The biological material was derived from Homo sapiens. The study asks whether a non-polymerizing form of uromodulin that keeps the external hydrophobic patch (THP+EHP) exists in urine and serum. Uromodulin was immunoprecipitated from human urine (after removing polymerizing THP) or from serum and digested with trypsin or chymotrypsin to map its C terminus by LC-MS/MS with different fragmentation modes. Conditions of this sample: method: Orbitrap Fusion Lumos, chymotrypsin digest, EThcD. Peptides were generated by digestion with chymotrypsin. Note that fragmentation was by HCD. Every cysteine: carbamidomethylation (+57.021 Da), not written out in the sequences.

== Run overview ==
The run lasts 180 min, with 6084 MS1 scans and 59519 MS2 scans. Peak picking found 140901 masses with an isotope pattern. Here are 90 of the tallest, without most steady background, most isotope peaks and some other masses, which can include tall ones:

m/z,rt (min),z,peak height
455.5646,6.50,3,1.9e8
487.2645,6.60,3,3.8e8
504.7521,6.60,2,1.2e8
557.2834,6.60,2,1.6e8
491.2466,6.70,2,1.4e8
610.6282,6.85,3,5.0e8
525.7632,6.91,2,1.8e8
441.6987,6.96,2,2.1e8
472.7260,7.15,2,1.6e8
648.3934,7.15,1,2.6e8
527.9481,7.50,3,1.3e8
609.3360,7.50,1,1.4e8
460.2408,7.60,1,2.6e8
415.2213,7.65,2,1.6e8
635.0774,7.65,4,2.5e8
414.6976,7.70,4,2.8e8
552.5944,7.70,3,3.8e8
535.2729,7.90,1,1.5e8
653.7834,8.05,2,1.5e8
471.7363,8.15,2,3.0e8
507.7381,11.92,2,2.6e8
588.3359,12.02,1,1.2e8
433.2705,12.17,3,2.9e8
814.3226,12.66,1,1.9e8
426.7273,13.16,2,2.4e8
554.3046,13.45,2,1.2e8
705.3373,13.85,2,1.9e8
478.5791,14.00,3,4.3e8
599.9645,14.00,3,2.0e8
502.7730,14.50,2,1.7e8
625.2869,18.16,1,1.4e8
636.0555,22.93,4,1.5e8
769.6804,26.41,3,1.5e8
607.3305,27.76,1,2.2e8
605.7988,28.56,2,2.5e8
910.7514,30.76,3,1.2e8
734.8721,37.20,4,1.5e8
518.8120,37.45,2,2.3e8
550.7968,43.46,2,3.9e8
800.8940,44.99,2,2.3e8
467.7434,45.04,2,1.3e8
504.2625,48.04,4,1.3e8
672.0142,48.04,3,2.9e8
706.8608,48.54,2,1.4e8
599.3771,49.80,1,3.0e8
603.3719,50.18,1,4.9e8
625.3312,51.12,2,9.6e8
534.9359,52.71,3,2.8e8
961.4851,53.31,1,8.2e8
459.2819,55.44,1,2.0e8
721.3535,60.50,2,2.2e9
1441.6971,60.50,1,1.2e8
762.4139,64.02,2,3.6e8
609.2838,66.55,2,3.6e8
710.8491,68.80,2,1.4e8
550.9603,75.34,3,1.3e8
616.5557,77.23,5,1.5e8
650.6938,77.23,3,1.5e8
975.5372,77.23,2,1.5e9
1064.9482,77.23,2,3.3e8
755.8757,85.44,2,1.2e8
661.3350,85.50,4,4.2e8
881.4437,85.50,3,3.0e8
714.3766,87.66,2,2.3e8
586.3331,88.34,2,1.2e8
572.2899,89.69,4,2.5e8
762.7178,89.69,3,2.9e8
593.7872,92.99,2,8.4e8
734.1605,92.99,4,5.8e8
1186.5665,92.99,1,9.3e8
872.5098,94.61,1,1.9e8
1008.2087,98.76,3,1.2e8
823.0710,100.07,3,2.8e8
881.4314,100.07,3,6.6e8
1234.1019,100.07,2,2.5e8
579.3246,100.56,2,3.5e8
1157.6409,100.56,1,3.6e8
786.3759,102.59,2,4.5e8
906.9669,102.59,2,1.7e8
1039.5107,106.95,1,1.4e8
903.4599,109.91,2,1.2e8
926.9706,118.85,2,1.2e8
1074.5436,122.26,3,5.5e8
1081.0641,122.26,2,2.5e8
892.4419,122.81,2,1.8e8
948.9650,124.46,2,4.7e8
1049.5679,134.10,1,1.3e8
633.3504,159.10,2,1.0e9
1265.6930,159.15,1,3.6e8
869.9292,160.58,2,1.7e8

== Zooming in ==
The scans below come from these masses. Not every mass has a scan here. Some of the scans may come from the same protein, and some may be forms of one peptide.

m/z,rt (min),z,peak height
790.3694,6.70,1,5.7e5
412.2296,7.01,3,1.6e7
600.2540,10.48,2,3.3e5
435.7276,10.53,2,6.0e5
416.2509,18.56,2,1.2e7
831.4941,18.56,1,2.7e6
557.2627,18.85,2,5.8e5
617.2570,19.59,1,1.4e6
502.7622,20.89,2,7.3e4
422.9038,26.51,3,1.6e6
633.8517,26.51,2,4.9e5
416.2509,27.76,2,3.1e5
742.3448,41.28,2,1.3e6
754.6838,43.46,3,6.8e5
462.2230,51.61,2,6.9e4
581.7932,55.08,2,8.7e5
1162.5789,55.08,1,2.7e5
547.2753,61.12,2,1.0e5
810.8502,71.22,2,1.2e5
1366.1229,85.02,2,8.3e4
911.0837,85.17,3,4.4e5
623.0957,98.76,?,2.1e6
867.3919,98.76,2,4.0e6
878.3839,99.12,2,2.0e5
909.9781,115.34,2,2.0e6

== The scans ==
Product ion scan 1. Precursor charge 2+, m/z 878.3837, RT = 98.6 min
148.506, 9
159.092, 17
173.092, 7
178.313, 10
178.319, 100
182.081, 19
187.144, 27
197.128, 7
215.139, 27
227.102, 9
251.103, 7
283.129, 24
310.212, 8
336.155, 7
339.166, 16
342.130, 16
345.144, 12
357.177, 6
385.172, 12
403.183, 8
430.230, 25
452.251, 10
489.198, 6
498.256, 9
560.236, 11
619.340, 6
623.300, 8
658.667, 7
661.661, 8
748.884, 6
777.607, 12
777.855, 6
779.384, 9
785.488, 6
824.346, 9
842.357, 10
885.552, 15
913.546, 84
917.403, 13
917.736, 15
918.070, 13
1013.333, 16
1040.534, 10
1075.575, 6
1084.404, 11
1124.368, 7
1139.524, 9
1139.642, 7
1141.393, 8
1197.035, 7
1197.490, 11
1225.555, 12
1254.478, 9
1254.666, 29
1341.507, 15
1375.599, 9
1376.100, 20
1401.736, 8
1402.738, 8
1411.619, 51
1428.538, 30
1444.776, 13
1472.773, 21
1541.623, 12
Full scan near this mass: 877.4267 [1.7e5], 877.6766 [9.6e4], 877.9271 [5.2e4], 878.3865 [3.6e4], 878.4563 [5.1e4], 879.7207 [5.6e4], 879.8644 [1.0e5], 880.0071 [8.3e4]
Ion assignments: 182.081 [y1]; 187.144 [a2]; 197.128 [b2-H2O]; 215.139 [b2]; 310.212 [b3-H2O]; 345.144 [y2]; 1013.333 [y8]; 1124.368 [y9-NH3]; 1141.393 [y9]; 1225.555 [b11]; 1254.478 [y10]; 1341.507 [y11]; 1411.619 [b13]; 1428.538 [y12]; 1541.623 [y13]
Call: LTISSLQSEDEADYY and a sodium ion in place of a proton (+21.982 Da), position not fixed by the fragments
P(correct): 90%
Source protein: Immunoglobulin lambda variable 4-69 (IGLV4-69, A0A075B6H9)

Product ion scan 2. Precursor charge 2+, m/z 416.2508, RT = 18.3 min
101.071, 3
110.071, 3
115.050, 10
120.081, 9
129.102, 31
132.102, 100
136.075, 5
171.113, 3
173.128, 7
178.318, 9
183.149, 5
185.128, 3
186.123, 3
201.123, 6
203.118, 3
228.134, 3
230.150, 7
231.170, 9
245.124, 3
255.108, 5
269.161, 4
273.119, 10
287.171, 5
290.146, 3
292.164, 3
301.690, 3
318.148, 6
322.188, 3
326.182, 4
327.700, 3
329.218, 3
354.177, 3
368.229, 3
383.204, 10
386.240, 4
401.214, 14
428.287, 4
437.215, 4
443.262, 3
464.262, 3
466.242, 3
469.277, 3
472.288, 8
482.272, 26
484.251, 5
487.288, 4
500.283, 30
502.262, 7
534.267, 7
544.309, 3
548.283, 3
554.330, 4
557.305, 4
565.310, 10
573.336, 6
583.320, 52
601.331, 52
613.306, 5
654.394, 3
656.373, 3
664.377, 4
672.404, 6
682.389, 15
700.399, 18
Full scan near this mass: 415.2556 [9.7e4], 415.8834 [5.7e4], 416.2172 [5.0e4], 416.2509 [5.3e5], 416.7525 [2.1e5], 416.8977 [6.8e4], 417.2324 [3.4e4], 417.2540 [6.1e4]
Ion assignments: 115.050 [b2]; 132.102 [y1]; 173.128 [internal VT-CO]; 201.123 [internal VT]; 230.150 [internal TK]; 231.170 [y2]; 245.124 [a4]; 255.108 [b4-H2O]; 269.161 [internal GTK-H2O]; 273.119 [b4]; 287.171 [internal GTK]; 292.164 [b7-H2O(2+)]; 329.218 [internal TKV]; 383.204 [b5-H2O]; 386.240 [internal GTKV]; 401.214 [b5]; 428.287 [internal KVTV]; 472.288 [a6]; 482.272 [b6-H2O]; 500.283 [b6]; 573.336 [a7]; 583.320 [b7-H2O]; 601.331 [b7]; 672.404 [a8]; 682.389 [b8-H2O]; 700.399 [b8]
Call: GGGTKVTVL
P(correct): 99%

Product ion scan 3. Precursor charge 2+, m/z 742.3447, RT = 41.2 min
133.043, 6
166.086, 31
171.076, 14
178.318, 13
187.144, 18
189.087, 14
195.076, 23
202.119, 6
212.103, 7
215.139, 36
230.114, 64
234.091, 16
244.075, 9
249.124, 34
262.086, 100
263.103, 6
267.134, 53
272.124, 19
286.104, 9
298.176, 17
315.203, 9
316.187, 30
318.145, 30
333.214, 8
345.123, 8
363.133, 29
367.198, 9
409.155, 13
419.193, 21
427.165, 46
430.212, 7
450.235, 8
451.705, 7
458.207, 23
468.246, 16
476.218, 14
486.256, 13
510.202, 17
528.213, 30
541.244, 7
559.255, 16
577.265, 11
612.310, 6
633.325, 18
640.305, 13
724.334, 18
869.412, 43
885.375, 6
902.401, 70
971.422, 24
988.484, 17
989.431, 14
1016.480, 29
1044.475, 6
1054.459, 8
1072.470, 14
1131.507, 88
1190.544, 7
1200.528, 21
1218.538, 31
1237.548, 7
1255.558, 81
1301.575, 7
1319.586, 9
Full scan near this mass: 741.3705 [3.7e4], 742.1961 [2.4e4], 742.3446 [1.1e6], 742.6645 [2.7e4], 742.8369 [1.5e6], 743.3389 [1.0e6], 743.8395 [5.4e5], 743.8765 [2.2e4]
Ion assignments: 166.086 [y1]; 202.119 [a2]; 212.103 [b2-H2O]; 230.114 [b2]; 249.124 [y2-H2O]; 267.134 [y2]; 612.310 [b5]; 640.305 [internal PREEQ]; 869.412 [b7]; 988.484 [a8]; 1016.480 [b8]; 1200.528 [b10-NH3]; 1237.548 [y10-NH3]; 1301.575 [b11-NH3]
Call: TQPREEQFNSTF
P(correct): 99%

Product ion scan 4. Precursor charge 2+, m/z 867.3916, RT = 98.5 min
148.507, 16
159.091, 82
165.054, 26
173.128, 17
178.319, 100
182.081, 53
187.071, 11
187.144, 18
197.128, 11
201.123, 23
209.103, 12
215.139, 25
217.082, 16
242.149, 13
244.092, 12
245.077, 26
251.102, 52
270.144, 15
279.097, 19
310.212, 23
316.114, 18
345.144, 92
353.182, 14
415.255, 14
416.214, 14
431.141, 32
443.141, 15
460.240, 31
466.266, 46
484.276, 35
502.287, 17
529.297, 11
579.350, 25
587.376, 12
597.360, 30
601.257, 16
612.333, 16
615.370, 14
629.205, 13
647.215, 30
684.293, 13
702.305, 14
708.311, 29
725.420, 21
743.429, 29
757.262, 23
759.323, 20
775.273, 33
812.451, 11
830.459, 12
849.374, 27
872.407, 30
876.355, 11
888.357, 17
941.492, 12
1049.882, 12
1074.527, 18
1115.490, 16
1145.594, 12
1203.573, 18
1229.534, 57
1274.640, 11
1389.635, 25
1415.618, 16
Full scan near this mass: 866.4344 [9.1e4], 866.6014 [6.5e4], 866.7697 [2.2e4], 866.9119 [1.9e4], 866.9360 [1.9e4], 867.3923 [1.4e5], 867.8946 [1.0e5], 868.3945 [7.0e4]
Against scan 1, this peptide measures about 21.98 Da lighter. Shared peaks include scan 1's b2, y1 and y2. Moved by the same mass: scan 1's b11 to 1203.573, b13 to 1389.635.
Ion assignments: 182.081 [y1]; 187.144 [a2]; 197.128 [b2-H2O]; 215.139 [b2]; 310.212 [b3-H2O]; 316.114 [internal DEA]; 345.144 [y2]; 415.255 [b4]; 416.214 [internal SSLQ]; 431.141 [internal DEAD]; 484.276 [b5-H2O]; 502.287 [b5]; 587.376 [a6]; 597.360 [b6-H2O]; 615.370 [b6]; 725.420 [b7-H2O]; 743.429 [b7]; 757.262 [y6-H2O]; 775.273 [y6]; 812.451 [b8-H2O]; 830.459 [b8]; 941.492 [b9-H2O]; 1074.527 [b10]; 1203.573 [b11]; 1389.635 [b13]
Call: LTISSLQSEDEADYY
P(correct): 99%
Source protein: Immunoglobulin lambda variable 4-69 (IGLV4-69, A0A075B6H9)

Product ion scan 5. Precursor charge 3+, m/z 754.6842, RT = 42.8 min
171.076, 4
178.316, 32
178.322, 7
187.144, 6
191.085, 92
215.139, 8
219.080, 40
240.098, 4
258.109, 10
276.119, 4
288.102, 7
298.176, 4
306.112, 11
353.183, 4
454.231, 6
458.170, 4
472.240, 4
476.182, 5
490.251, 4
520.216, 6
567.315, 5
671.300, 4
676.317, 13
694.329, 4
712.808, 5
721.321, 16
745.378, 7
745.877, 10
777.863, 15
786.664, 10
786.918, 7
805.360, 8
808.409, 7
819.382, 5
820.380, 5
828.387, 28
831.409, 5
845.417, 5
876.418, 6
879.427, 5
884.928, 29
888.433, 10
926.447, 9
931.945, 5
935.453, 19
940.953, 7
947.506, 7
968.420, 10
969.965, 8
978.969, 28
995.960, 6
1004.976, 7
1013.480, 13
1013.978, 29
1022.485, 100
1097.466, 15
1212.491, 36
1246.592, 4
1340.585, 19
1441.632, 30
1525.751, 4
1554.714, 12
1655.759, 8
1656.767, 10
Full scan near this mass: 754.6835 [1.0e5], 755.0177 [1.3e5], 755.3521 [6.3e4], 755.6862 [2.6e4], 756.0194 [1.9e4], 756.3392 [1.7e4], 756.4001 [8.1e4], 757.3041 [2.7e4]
Ion assignments: 187.144 [internal TL-CO]; 191.085 [a2]; 215.139 [internal TL]; 219.080 [b2]; 258.109 [internal SST-H2O]; 276.119 [internal SST]; 288.102 [b3-H2O]; 306.112 [b3]; 476.182 [b5-H2O]; 520.216 [y4]; 676.317 [y5]; 712.808 [y11-NH3(2+)]; 721.321 [y11(2+)]; 777.863 [y12(2+)]; 805.360 [y6]; 819.382 [y13-H2O(2+)]; 828.387 [y13(2+)]; 876.418 [y14-NH3(2+)]; 884.928 [y14(2+)]; 926.447 [y15-H2O(2+)]; 935.453 [y15(2+)]; 968.420 [y7]; 969.965 [y16-H2O(2+)]; 978.969 [y16(2+)]; 1013.480 [y17-H2O(2+)]; 1013.978 [y17-NH3(2+)]; 1022.485 [y17(2+)]; 1097.466 [y8]; 1212.491 [y9]; 1340.585 [y10]; 1441.632 [y11]; 1554.714 [y12]; 1655.759 [y13]; 1656.767 [y13 iso1]
Call: SMSSTLTLTKDEYERHNSY
P(correct): 99%

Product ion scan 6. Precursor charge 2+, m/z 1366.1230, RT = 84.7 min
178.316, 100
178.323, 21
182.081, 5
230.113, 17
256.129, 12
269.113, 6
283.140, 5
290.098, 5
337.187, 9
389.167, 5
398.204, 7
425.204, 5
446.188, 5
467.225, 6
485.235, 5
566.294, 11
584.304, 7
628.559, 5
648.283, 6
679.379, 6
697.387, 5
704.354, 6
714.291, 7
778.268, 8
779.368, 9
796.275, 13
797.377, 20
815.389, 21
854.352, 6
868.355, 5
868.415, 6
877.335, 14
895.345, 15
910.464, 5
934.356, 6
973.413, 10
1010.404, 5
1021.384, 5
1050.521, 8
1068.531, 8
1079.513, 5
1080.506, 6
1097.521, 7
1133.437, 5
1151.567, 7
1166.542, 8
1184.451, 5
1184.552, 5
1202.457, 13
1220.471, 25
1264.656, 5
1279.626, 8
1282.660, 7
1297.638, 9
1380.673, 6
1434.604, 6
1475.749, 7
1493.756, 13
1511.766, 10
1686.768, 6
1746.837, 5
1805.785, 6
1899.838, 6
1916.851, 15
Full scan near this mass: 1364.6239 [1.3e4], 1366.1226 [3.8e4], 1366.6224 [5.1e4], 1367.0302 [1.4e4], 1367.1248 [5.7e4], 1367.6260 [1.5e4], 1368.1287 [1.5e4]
Ion assignments: 182.081 [y1]; 230.113 [b2]; 256.129 [internal PAS]; 269.113 [y2]; 283.140 [internal PGQ]; 290.098 [internal SSD]; 389.167 [internal SSDV]; 398.204 [b4]; 425.204 [y4]; 467.225 [b5-H2O]; 485.235 [b5]; 566.294 [b6-H2O]; 584.304 [b6]; 714.291 [y7]; 797.377 [b9-H2O]; 815.389 [b9]; 854.352 [y9-H2O]; 973.413 [y10]; 1079.513 [b12-H2O]; 1097.521 [b12]; 1133.437 [y11]; 1166.542 [b13-H2O]; 1184.552 [b13]; 1202.457 [y12-H2O]; 1220.471 [y12]; 1279.626 [b14-H2O]; 1297.638 [b14]; 1380.673 [b15-H2O]; 1434.604 [y14]; 1493.756 [b16-H2O]; 1511.766 [b16]; 1916.851 [y19]
Call: TQPASVSGSPGQSITISCTGTSSDVGSY
P(correct): 99%
Source protein: Immunoglobulin lambda variable 2-23 (IGLV2-23, P01705)

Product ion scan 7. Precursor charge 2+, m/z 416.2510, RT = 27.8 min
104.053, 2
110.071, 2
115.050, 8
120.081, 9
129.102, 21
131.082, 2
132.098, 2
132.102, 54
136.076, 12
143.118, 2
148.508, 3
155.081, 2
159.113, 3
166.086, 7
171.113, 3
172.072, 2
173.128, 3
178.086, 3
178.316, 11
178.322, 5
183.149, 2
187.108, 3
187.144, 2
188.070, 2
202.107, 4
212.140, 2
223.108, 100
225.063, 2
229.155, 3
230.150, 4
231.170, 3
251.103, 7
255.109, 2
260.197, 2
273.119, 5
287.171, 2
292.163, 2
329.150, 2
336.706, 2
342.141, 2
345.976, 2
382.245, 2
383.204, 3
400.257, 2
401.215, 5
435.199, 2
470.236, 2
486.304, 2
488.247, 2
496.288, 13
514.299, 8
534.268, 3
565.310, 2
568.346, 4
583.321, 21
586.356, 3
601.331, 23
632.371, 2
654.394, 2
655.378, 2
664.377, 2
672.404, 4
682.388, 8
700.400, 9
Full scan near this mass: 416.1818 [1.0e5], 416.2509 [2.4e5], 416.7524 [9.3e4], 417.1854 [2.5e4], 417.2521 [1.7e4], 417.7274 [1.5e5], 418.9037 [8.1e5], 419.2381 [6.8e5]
The same precursor as scan 2, but 9 min later. The peaks in common include that scan's b2, b4, b5, b7, b8, y1 and y2.
Ion assignments: 115.050 [b2]; 132.102 [y1]; 172.072 [b3]; 231.170 [y2]; 255.109 [b4-H2O]; 273.119 [b4]; 287.171 [internal GTK]; 292.163 [b7-H2O(2+)]; 383.204 [b5-H2O]; 401.215 [b5]; 583.321 [b7-H2O]; 601.331 [b7]; 672.404 [a8]; 682.388 [b8-H2O]; 700.400 [b8]
Call: GGGTKVTVL
P(correct): 95%

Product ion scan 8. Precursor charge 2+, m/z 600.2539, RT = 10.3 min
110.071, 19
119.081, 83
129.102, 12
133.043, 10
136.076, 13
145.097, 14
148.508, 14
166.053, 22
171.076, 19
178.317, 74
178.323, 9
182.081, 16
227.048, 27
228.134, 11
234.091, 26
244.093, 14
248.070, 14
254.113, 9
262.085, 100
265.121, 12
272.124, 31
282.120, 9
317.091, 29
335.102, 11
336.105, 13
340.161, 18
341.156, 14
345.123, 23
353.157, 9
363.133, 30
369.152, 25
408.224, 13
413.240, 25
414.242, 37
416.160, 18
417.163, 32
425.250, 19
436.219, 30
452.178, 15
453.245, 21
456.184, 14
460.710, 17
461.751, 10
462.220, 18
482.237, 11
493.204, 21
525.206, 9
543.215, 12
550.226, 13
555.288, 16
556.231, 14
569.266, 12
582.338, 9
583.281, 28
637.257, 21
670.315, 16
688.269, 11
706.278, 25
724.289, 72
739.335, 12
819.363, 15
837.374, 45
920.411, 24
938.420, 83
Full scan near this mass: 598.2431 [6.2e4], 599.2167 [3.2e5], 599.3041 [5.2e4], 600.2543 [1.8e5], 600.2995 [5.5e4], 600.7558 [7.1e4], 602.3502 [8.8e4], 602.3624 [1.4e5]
Ion assignments: 110.071 [imm(H)]; 133.043 [imm(C(cam))]; 136.076 [imm(Y)]; 182.081 [y1]; 234.091 [a2]; 262.085 [b2]; 282.120 [internal SGH]; 345.123 [b3-H2O]; 363.133 [b3]; 369.152 [internal SSGH]; 460.710 [y9-H2O(2+)]; 493.204 [y4]; 550.226 [y5]; 637.257 [y6]; 706.278 [y7-H2O]; 724.289 [y7]; 819.363 [y8-H2O]; 837.374 [y8]; 920.411 [y9-H2O]; 938.420 [y9]
Call: TCTLSSGHSSY
P(correct): 99%
Source protein: Immunoglobulin lambda variable 4-69 (IGLV4-69, A0A075B6H9) (or a close relative)

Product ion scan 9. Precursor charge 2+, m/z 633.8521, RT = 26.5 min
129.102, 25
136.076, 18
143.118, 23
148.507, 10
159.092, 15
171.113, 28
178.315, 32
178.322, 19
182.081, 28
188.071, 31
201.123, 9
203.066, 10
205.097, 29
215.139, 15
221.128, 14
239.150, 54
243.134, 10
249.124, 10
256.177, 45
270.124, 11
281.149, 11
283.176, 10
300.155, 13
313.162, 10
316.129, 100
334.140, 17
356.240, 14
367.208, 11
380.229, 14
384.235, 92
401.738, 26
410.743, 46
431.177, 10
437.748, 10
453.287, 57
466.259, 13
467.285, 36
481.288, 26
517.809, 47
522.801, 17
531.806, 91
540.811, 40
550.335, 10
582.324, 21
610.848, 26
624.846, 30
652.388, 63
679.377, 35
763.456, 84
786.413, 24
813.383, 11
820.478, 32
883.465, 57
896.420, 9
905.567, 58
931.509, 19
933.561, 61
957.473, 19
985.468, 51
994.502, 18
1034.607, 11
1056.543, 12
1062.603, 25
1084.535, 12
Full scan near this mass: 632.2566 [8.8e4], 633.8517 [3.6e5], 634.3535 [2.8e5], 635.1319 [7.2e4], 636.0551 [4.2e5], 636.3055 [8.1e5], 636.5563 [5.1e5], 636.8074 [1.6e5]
Ion assignments: 143.118 [internal GL-CO]; 159.092 [imm(W)]; 171.113 [internal GL]; 205.097 [y1]; 215.139 [internal LE-CO]; 239.150 [b2-NH3]; 243.134 [internal LE]; 256.177 [b2]; 283.176 [internal PGK]; 300.155 [internal GLE]; 316.129 [y2-H2O]; 334.140 [y2]; 356.240 [a3]; 367.208 [b3-NH3]; 380.229 [internal PPGK]; 384.235 [b3]; 401.738 [b8-H2O(2+)]; 410.743 [b8(2+)]; 467.285 [b9(2+)]; 481.288 [b4]; 522.801 [b10-H2O(2+)]; 531.806 [b10(2+)]; 550.335 [internal PPGKGL]; 582.324 [internal PGKGLE]; 624.846 [p-H2O(2+)]; 763.456 [b7]; 786.413 [y7]; 820.478 [b8]; 883.465 [y8]; 905.567 [a9]; 933.561 [b9]; 994.502 [y9-NH3]; 1034.607 [a10]; 1062.603 [b10]
Call: VRQPPGKGLEW
P(correct): 99%
Source protein: Immunoglobulin heavy variable 4-4 (IGHV4-4, A0A075B6R2)

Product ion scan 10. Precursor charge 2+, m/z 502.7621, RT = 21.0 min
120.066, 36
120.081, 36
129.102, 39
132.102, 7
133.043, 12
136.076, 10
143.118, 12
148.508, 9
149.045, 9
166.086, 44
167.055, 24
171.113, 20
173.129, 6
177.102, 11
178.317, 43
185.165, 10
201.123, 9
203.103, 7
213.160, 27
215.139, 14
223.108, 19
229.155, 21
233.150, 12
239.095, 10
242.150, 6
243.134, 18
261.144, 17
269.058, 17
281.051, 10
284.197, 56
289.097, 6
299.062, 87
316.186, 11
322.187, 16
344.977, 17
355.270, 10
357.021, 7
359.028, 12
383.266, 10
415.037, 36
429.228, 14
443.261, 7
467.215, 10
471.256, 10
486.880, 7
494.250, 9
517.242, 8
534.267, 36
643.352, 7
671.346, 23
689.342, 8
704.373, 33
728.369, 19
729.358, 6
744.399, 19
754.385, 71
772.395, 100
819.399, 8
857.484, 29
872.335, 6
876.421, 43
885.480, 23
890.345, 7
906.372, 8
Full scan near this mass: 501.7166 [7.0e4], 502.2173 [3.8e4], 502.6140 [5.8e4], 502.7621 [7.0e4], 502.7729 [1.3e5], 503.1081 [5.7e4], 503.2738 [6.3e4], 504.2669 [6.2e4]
Ion assignments: 120.081 [imm(F)]; 166.086 [y1]; 322.187 [y2]; 443.261 [a5]; 471.256 [b5]; 494.250 [p-NH3(2+)]; 517.242 [y4-NH3]; 534.267 [y4]; 704.373 [y6]; 819.399 [y7]; 876.421 [y8]
Call: KGDGIPDRF
P(correct): 99%
Source protein: Immunoglobulin lambda variable 4-69 (IGLV4-69, A0A075B6H9) (or a close relative)

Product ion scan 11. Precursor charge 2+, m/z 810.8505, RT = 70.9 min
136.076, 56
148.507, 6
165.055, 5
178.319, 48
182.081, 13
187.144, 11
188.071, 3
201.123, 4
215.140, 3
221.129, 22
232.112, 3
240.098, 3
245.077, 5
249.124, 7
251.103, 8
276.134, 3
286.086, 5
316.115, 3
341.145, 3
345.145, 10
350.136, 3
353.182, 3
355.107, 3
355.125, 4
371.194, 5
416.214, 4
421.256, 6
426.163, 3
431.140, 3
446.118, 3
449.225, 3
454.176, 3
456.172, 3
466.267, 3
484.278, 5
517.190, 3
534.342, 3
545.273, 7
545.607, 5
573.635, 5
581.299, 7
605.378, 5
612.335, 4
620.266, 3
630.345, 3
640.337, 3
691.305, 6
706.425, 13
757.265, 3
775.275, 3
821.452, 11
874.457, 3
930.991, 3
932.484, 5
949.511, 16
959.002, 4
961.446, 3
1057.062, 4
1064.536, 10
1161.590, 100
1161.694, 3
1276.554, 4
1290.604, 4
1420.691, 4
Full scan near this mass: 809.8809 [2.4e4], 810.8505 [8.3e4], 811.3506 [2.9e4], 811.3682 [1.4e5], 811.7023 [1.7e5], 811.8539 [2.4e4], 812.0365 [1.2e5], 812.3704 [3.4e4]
Compared with scan 4, this peptide measures about 113.08 Da lighter. Recurring here: that scan's y1, y2 and y6. Moved by the same mass: scan 4's b7 to 630.345 (b6 here), b10 to 961.446 (b9 here), b13 to 1276.554 (b12 here).
Ion assignments: 136.076 [imm(Y)]; 182.081 [y1]; 187.144 [a2]; 215.140 [b2]; 316.115 [internal DEA]; 345.145 [y2]; 350.136 [internal ADY]; 371.194 [b4-H2O]; 416.214 [internal SSLQ]; 431.140 [internal DEAD]; 484.278 [b5-H2O]; 612.335 [b6-H2O]; 630.345 [b6]; 757.265 [y6-H2O]; 775.275 [y6]; 961.446 [b9]; 1276.554 [b12]
Call: TISSLQSEDEADYY
P(correct): 90%
Source protein: Immunoglobulin lambda variable 4-69 (IGLV4-69, A0A075B6H9)

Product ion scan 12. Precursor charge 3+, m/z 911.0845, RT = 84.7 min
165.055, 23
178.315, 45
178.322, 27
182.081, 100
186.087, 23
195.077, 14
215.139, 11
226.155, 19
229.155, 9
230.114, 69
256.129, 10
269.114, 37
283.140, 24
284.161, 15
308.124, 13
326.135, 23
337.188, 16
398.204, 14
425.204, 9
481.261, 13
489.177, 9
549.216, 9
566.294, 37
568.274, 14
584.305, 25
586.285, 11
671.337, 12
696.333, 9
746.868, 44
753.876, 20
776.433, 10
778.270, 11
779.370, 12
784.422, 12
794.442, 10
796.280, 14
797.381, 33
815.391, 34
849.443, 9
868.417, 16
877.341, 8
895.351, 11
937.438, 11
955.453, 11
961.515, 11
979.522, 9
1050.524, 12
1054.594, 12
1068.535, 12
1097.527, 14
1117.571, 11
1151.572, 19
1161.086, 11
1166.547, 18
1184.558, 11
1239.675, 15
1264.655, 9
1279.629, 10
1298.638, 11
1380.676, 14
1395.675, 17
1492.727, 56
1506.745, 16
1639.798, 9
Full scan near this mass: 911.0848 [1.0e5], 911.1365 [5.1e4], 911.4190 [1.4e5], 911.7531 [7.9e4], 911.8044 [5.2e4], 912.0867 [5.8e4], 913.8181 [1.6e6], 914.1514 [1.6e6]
The same neutral mass as scan 6, at another charge and at about the same time. The peaks in common include scan 6's b4, b6, b9, b12, b13, y1, y2 and y4.
Ion assignments: 182.081 [y1]; 230.114 [b2]; 256.129 [internal PAS]; 269.114 [y2]; 283.140 [internal PGQ]; 308.124 [y3-H2O]; 326.135 [y3]; 398.204 [b4]; 425.204 [y4]; 566.294 [b6-H2O]; 584.305 [b6]; 671.337 [b7]; 797.381 [b9-H2O]; 815.391 [b9]; 1097.527 [b12]; 1166.547 [b13-H2O]; 1184.558 [b13]; 1279.629 [b14-H2O]; 1380.676 [b15-H2O]
Call: TQPASVSGSPGQSITISCTGTSSDVGSY
P(correct): 90%
Source protein: Immunoglobulin lambda variable 2-23 (IGLV2-23, P01705)

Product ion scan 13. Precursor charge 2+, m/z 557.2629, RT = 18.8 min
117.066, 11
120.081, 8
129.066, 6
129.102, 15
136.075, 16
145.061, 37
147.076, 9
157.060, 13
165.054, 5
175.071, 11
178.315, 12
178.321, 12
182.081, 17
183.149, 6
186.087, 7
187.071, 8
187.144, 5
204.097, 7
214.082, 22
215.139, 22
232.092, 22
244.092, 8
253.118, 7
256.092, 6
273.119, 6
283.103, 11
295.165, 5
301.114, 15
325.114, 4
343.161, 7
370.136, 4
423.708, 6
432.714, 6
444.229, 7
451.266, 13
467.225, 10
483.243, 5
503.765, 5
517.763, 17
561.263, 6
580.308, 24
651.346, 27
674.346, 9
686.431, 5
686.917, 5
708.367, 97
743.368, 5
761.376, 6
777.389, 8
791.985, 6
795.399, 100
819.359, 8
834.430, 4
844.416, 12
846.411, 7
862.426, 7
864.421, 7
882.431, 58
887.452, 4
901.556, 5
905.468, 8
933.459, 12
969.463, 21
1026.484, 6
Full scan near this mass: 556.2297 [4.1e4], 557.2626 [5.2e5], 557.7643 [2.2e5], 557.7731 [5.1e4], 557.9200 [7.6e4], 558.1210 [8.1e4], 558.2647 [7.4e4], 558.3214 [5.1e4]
Ion assignments: 117.066 [a2]; 129.066 [internal GA]; 136.075 [imm(Y)]; 145.061 [b2]; 147.076 [internal SS-CO]; 157.060 [internal SS-H2O]; 175.071 [internal SS]; 204.097 [a3]; 214.082 [b3-H2O]; 232.092 [b3]; 295.165 [y2]; 301.114 [b4-H2O]; 432.714 [y8-H2O(2+)]; 451.266 [y3]; 580.308 [y4]; 651.346 [y5]; 708.367 [y6]; 777.389 [y7-H2O]; 795.399 [y7]; 819.359 [b9]; 864.421 [y8-H2O]; 882.431 [y8]; 969.463 [y9]; 1026.484 [y10]
Call: SGSSSGAERYL
P(correct): 99%
Source protein: Immunoglobulin lambda variable 4-69 (IGLV4-69, A0A075B6H9)

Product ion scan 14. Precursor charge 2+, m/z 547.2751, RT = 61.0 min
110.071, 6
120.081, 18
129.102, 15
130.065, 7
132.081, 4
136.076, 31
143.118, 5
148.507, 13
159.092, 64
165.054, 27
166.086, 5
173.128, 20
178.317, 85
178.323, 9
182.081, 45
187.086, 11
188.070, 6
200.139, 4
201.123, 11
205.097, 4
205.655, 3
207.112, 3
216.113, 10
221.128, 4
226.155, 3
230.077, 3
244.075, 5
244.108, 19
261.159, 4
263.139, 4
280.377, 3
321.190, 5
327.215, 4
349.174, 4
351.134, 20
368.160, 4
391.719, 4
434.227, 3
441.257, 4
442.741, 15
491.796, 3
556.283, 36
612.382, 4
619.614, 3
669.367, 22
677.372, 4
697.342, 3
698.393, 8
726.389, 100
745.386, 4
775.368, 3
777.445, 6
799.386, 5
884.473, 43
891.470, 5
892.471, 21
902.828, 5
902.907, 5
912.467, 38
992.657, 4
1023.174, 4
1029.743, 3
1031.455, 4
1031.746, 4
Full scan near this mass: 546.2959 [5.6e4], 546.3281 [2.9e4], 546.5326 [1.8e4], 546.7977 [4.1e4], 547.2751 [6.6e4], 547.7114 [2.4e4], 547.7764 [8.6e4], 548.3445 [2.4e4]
Ion assignments: 136.076 [imm(Y)]; 143.118 [a2]; 159.092 [imm(W)]; 182.081 [y1]; 216.113 [internal GW-CO]; 230.077 [internal ND]; 244.108 [internal GW]; 327.215 [b3]; 368.160 [y2]; 441.257 [b4]; 556.283 [b5]; 669.367 [b6]; 698.393 [a7]; 726.389 [b7]; 884.473 [a8]; 912.467 [b8]
Call: GIRNDLGWY
P(correct): 99%
Source protein: Immunoglobulin kappa variable 1-6 (IGKV1-6, A0A0C4DH72) (or a close relative)

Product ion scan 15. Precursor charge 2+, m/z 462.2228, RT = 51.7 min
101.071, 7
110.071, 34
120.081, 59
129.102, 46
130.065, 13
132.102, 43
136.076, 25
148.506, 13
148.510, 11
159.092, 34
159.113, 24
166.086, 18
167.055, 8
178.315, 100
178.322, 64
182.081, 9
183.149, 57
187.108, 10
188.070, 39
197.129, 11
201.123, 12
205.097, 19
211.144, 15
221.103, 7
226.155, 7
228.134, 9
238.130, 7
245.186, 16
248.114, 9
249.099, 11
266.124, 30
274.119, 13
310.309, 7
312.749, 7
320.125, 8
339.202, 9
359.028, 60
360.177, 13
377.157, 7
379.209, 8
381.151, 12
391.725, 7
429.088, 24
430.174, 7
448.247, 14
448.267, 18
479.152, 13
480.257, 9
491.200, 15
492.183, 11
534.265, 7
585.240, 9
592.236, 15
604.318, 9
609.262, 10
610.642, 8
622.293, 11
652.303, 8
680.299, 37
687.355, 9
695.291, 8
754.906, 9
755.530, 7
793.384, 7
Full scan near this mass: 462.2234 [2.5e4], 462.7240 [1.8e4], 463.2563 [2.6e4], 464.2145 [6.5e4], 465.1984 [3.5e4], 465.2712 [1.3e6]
Ion assignments: 101.071 [imm(Q)]; 110.071 [imm(H)]; 159.092 [imm(W)]; 183.149 [a2]; 205.097 [y1]; 211.144 [b2]; 320.125 [y2]; 339.202 [b3]; 360.177 [b6(2+)]; 430.174 [y3-H2O]; 585.240 [y4]; 604.318 [b5]; 695.291 [y5-H2O]
Call: PIQHQDW
P(correct): 35%

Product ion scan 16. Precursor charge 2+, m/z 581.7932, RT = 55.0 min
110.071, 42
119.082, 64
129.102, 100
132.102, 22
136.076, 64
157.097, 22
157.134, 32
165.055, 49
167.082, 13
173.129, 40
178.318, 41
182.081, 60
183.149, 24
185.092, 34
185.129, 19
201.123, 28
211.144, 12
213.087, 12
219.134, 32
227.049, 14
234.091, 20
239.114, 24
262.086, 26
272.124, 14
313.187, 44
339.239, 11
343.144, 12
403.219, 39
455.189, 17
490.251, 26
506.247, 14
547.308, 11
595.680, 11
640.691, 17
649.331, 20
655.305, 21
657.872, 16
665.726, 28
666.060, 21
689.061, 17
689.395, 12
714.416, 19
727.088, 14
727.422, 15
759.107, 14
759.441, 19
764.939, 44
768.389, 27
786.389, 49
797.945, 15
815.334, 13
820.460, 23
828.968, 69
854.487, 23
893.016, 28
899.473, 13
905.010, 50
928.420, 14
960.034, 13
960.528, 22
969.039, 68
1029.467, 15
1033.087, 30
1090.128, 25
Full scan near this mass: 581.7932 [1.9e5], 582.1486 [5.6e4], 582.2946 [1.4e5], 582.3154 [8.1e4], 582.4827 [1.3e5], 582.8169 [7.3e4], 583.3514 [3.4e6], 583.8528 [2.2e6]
Ion assignments: 132.102 [y1]; 157.134 [a2]; 185.129 [b2]; 201.123 [y2-H2O]; 219.134 [y2]; 313.187 [b3]; 403.219 [y4]; 490.251 [y5]
Call: AIQMTQSPSSL
P(correct): 90%
Source protein: Immunoglobulin kappa variable 1-6 (IGKV1-6, A0A0C4DH72)

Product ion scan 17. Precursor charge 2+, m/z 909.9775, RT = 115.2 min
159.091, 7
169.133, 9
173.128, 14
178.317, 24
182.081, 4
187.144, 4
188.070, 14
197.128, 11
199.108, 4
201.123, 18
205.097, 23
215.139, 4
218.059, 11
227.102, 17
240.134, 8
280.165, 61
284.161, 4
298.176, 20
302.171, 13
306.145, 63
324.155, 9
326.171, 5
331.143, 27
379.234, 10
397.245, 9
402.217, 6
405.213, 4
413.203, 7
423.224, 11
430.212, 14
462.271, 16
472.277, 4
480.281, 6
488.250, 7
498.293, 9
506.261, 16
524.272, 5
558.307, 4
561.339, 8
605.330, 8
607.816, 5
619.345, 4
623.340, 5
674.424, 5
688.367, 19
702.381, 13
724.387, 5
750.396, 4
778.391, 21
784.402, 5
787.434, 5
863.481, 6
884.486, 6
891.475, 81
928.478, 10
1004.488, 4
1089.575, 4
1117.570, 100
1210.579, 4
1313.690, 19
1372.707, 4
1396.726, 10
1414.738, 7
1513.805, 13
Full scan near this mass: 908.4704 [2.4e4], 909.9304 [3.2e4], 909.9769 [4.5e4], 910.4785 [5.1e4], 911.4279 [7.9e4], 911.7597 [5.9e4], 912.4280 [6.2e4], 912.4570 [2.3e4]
Ion assignments: 159.091 [imm(W)]; 169.133 [internal PV-CO]; 173.128 [internal VT-CO]; 197.128 [internal PV]; 199.108 [internal PE-CO]; 201.123 [internal VT]; 205.097 [y1]; 218.059 [b2]; 227.102 [internal PE]; 280.165 [internal PVT-H2O]; 284.161 [internal TVT-H2O]; 298.176 [internal PVT]; 302.171 [internal TVT]; 306.145 [y2]; 324.155 [internal PEP]; 326.171 [internal EPV]; 331.143 [b3]; 397.245 [internal PVTV]; 402.217 [a4]; 405.213 [y3]; 423.224 [internal PEPV]; 430.212 [b4]; 462.271 [internal KGYL]; 488.250 [y4-H2O]; 498.293 [internal PVTVT]; 506.261 [y4]; 524.272 [internal PEPVT]; 558.307 [b5]; 605.330 [y5]; 607.816 [b11(2+)]; 623.340 [internal PEPVTV]; 702.381 [y6]; 750.396 [a7]; 778.391 [b7]; 863.481 [a8]; 891.475 [b8]; 928.478 [y8]; 1089.575 [a10]; 1117.570 [b10]; 1313.690 [b12]; 1372.707 [y12-NH3]; 1396.726 [b13-H2O]; 1414.738 [b13]; 1513.805 [b14]
Call: GCLVKGYLPEPVTVTW
P(correct): 99%

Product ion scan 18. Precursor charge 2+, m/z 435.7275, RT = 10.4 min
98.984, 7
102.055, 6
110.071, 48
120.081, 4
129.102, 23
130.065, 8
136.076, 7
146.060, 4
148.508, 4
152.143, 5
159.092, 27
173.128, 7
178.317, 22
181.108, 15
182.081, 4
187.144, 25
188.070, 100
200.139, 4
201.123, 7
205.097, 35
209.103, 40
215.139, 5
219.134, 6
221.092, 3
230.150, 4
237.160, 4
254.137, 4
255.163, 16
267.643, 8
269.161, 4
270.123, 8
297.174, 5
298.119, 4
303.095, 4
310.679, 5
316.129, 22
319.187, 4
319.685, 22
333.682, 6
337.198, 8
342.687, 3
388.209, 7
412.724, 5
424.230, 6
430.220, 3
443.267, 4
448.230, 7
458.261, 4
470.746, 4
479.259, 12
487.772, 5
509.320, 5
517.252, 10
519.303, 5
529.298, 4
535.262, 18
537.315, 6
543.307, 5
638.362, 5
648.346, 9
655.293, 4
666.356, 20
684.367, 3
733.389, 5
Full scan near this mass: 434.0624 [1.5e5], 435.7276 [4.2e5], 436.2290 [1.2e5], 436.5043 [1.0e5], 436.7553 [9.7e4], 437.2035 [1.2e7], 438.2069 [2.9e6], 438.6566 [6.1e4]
Ion assignments: 102.055 [imm(E)]; 110.071 [imm(H)]; 159.092 [imm(W)]; 181.108 [a2]; 205.097 [y1]; 209.103 [b2]; 269.161 [b5(2+)]; 316.129 [y2-H2O]; 319.187 [b3-H2O]; 333.682 [b6(2+)]; 337.198 [b3]; 424.230 [b4]; 458.261 [internal KSLE]; 509.320 [a5]; 519.303 [b5-H2O]; 537.315 [b5]; 638.362 [a6]; 648.346 [b6-H2O]; 666.356 [b6]; 733.389 [y6]
Call: HAKSLEW
P(correct): 99%

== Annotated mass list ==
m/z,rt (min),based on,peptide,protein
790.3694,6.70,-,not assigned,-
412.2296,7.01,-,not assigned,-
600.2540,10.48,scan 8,TCTLSSGHSSY,IGLV4-69 (or a close relative)
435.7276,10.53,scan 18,HAKSLEW,-
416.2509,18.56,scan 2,GGGTKVTVL,-
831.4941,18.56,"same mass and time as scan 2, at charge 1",GGGTKVTVL,-
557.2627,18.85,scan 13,SGSSSGAERYL,IGLV4-69
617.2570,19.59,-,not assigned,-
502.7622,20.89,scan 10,KGDGIPDRF,IGLV4-69 (or a close relative)
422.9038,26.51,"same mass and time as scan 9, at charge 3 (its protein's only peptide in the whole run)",VRQPPGKGLEW,IGHV4-4 (rests on one peptide)
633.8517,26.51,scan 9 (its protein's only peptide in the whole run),VRQPPGKGLEW,IGHV4-4 (rests on one peptide)
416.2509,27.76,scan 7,GGGTKVTVL,-
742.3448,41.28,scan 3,TQPREEQFNSTF,-
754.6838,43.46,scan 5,SMSSTLTLTKDEYERHNSY,-
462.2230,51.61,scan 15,PIQHQDW (only a guess),-
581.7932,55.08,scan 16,AIQMTQSPSSL,IGKV1-6
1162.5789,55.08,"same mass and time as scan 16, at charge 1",AIQMTQSPSSL,IGKV1-6
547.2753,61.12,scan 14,GIRNDLGWY,IGKV1-6 (or a close relative)
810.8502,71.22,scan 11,TISSLQSEDEADYY,IGLV4-69
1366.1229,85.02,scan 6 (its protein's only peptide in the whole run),TQPASVSGSPGQSITISCTGTSSDVGSY,IGLV2-23 (rests on one peptide)
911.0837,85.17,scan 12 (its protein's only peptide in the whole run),TQPASVSGSPGQSITISCTGTSSDVGSY,IGLV2-23 (rests on one peptide)
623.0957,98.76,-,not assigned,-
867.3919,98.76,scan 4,LTISSLQSEDEADYY,IGLV4-69
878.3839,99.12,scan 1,"LTISSLQSEDEADYY plus a sodium ion in place of a proton (+21.982 Da), site not determined",IGLV4-69
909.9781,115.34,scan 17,GCLVKGYLPEPVTVTW,-

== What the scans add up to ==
- Scans 1, 4, 8, 10, 11 and 13: 5 peptides of Immunoglobulin lambda variable 4-69 (IGLV4-69, A0A075B6H9). These scans cover residues 41-51 and 78-111 of its 119 residues. 2 of the peptides could also come from a close relative.
- Scans 14 and 16: 2 peptides of Immunoglobulin kappa variable 1-6 (IGKV1-6, A0A0C4DH72). These scans cover residues 23-33 and 50-58 of its 117 residues. 1 of the peptides could also come from a close relative.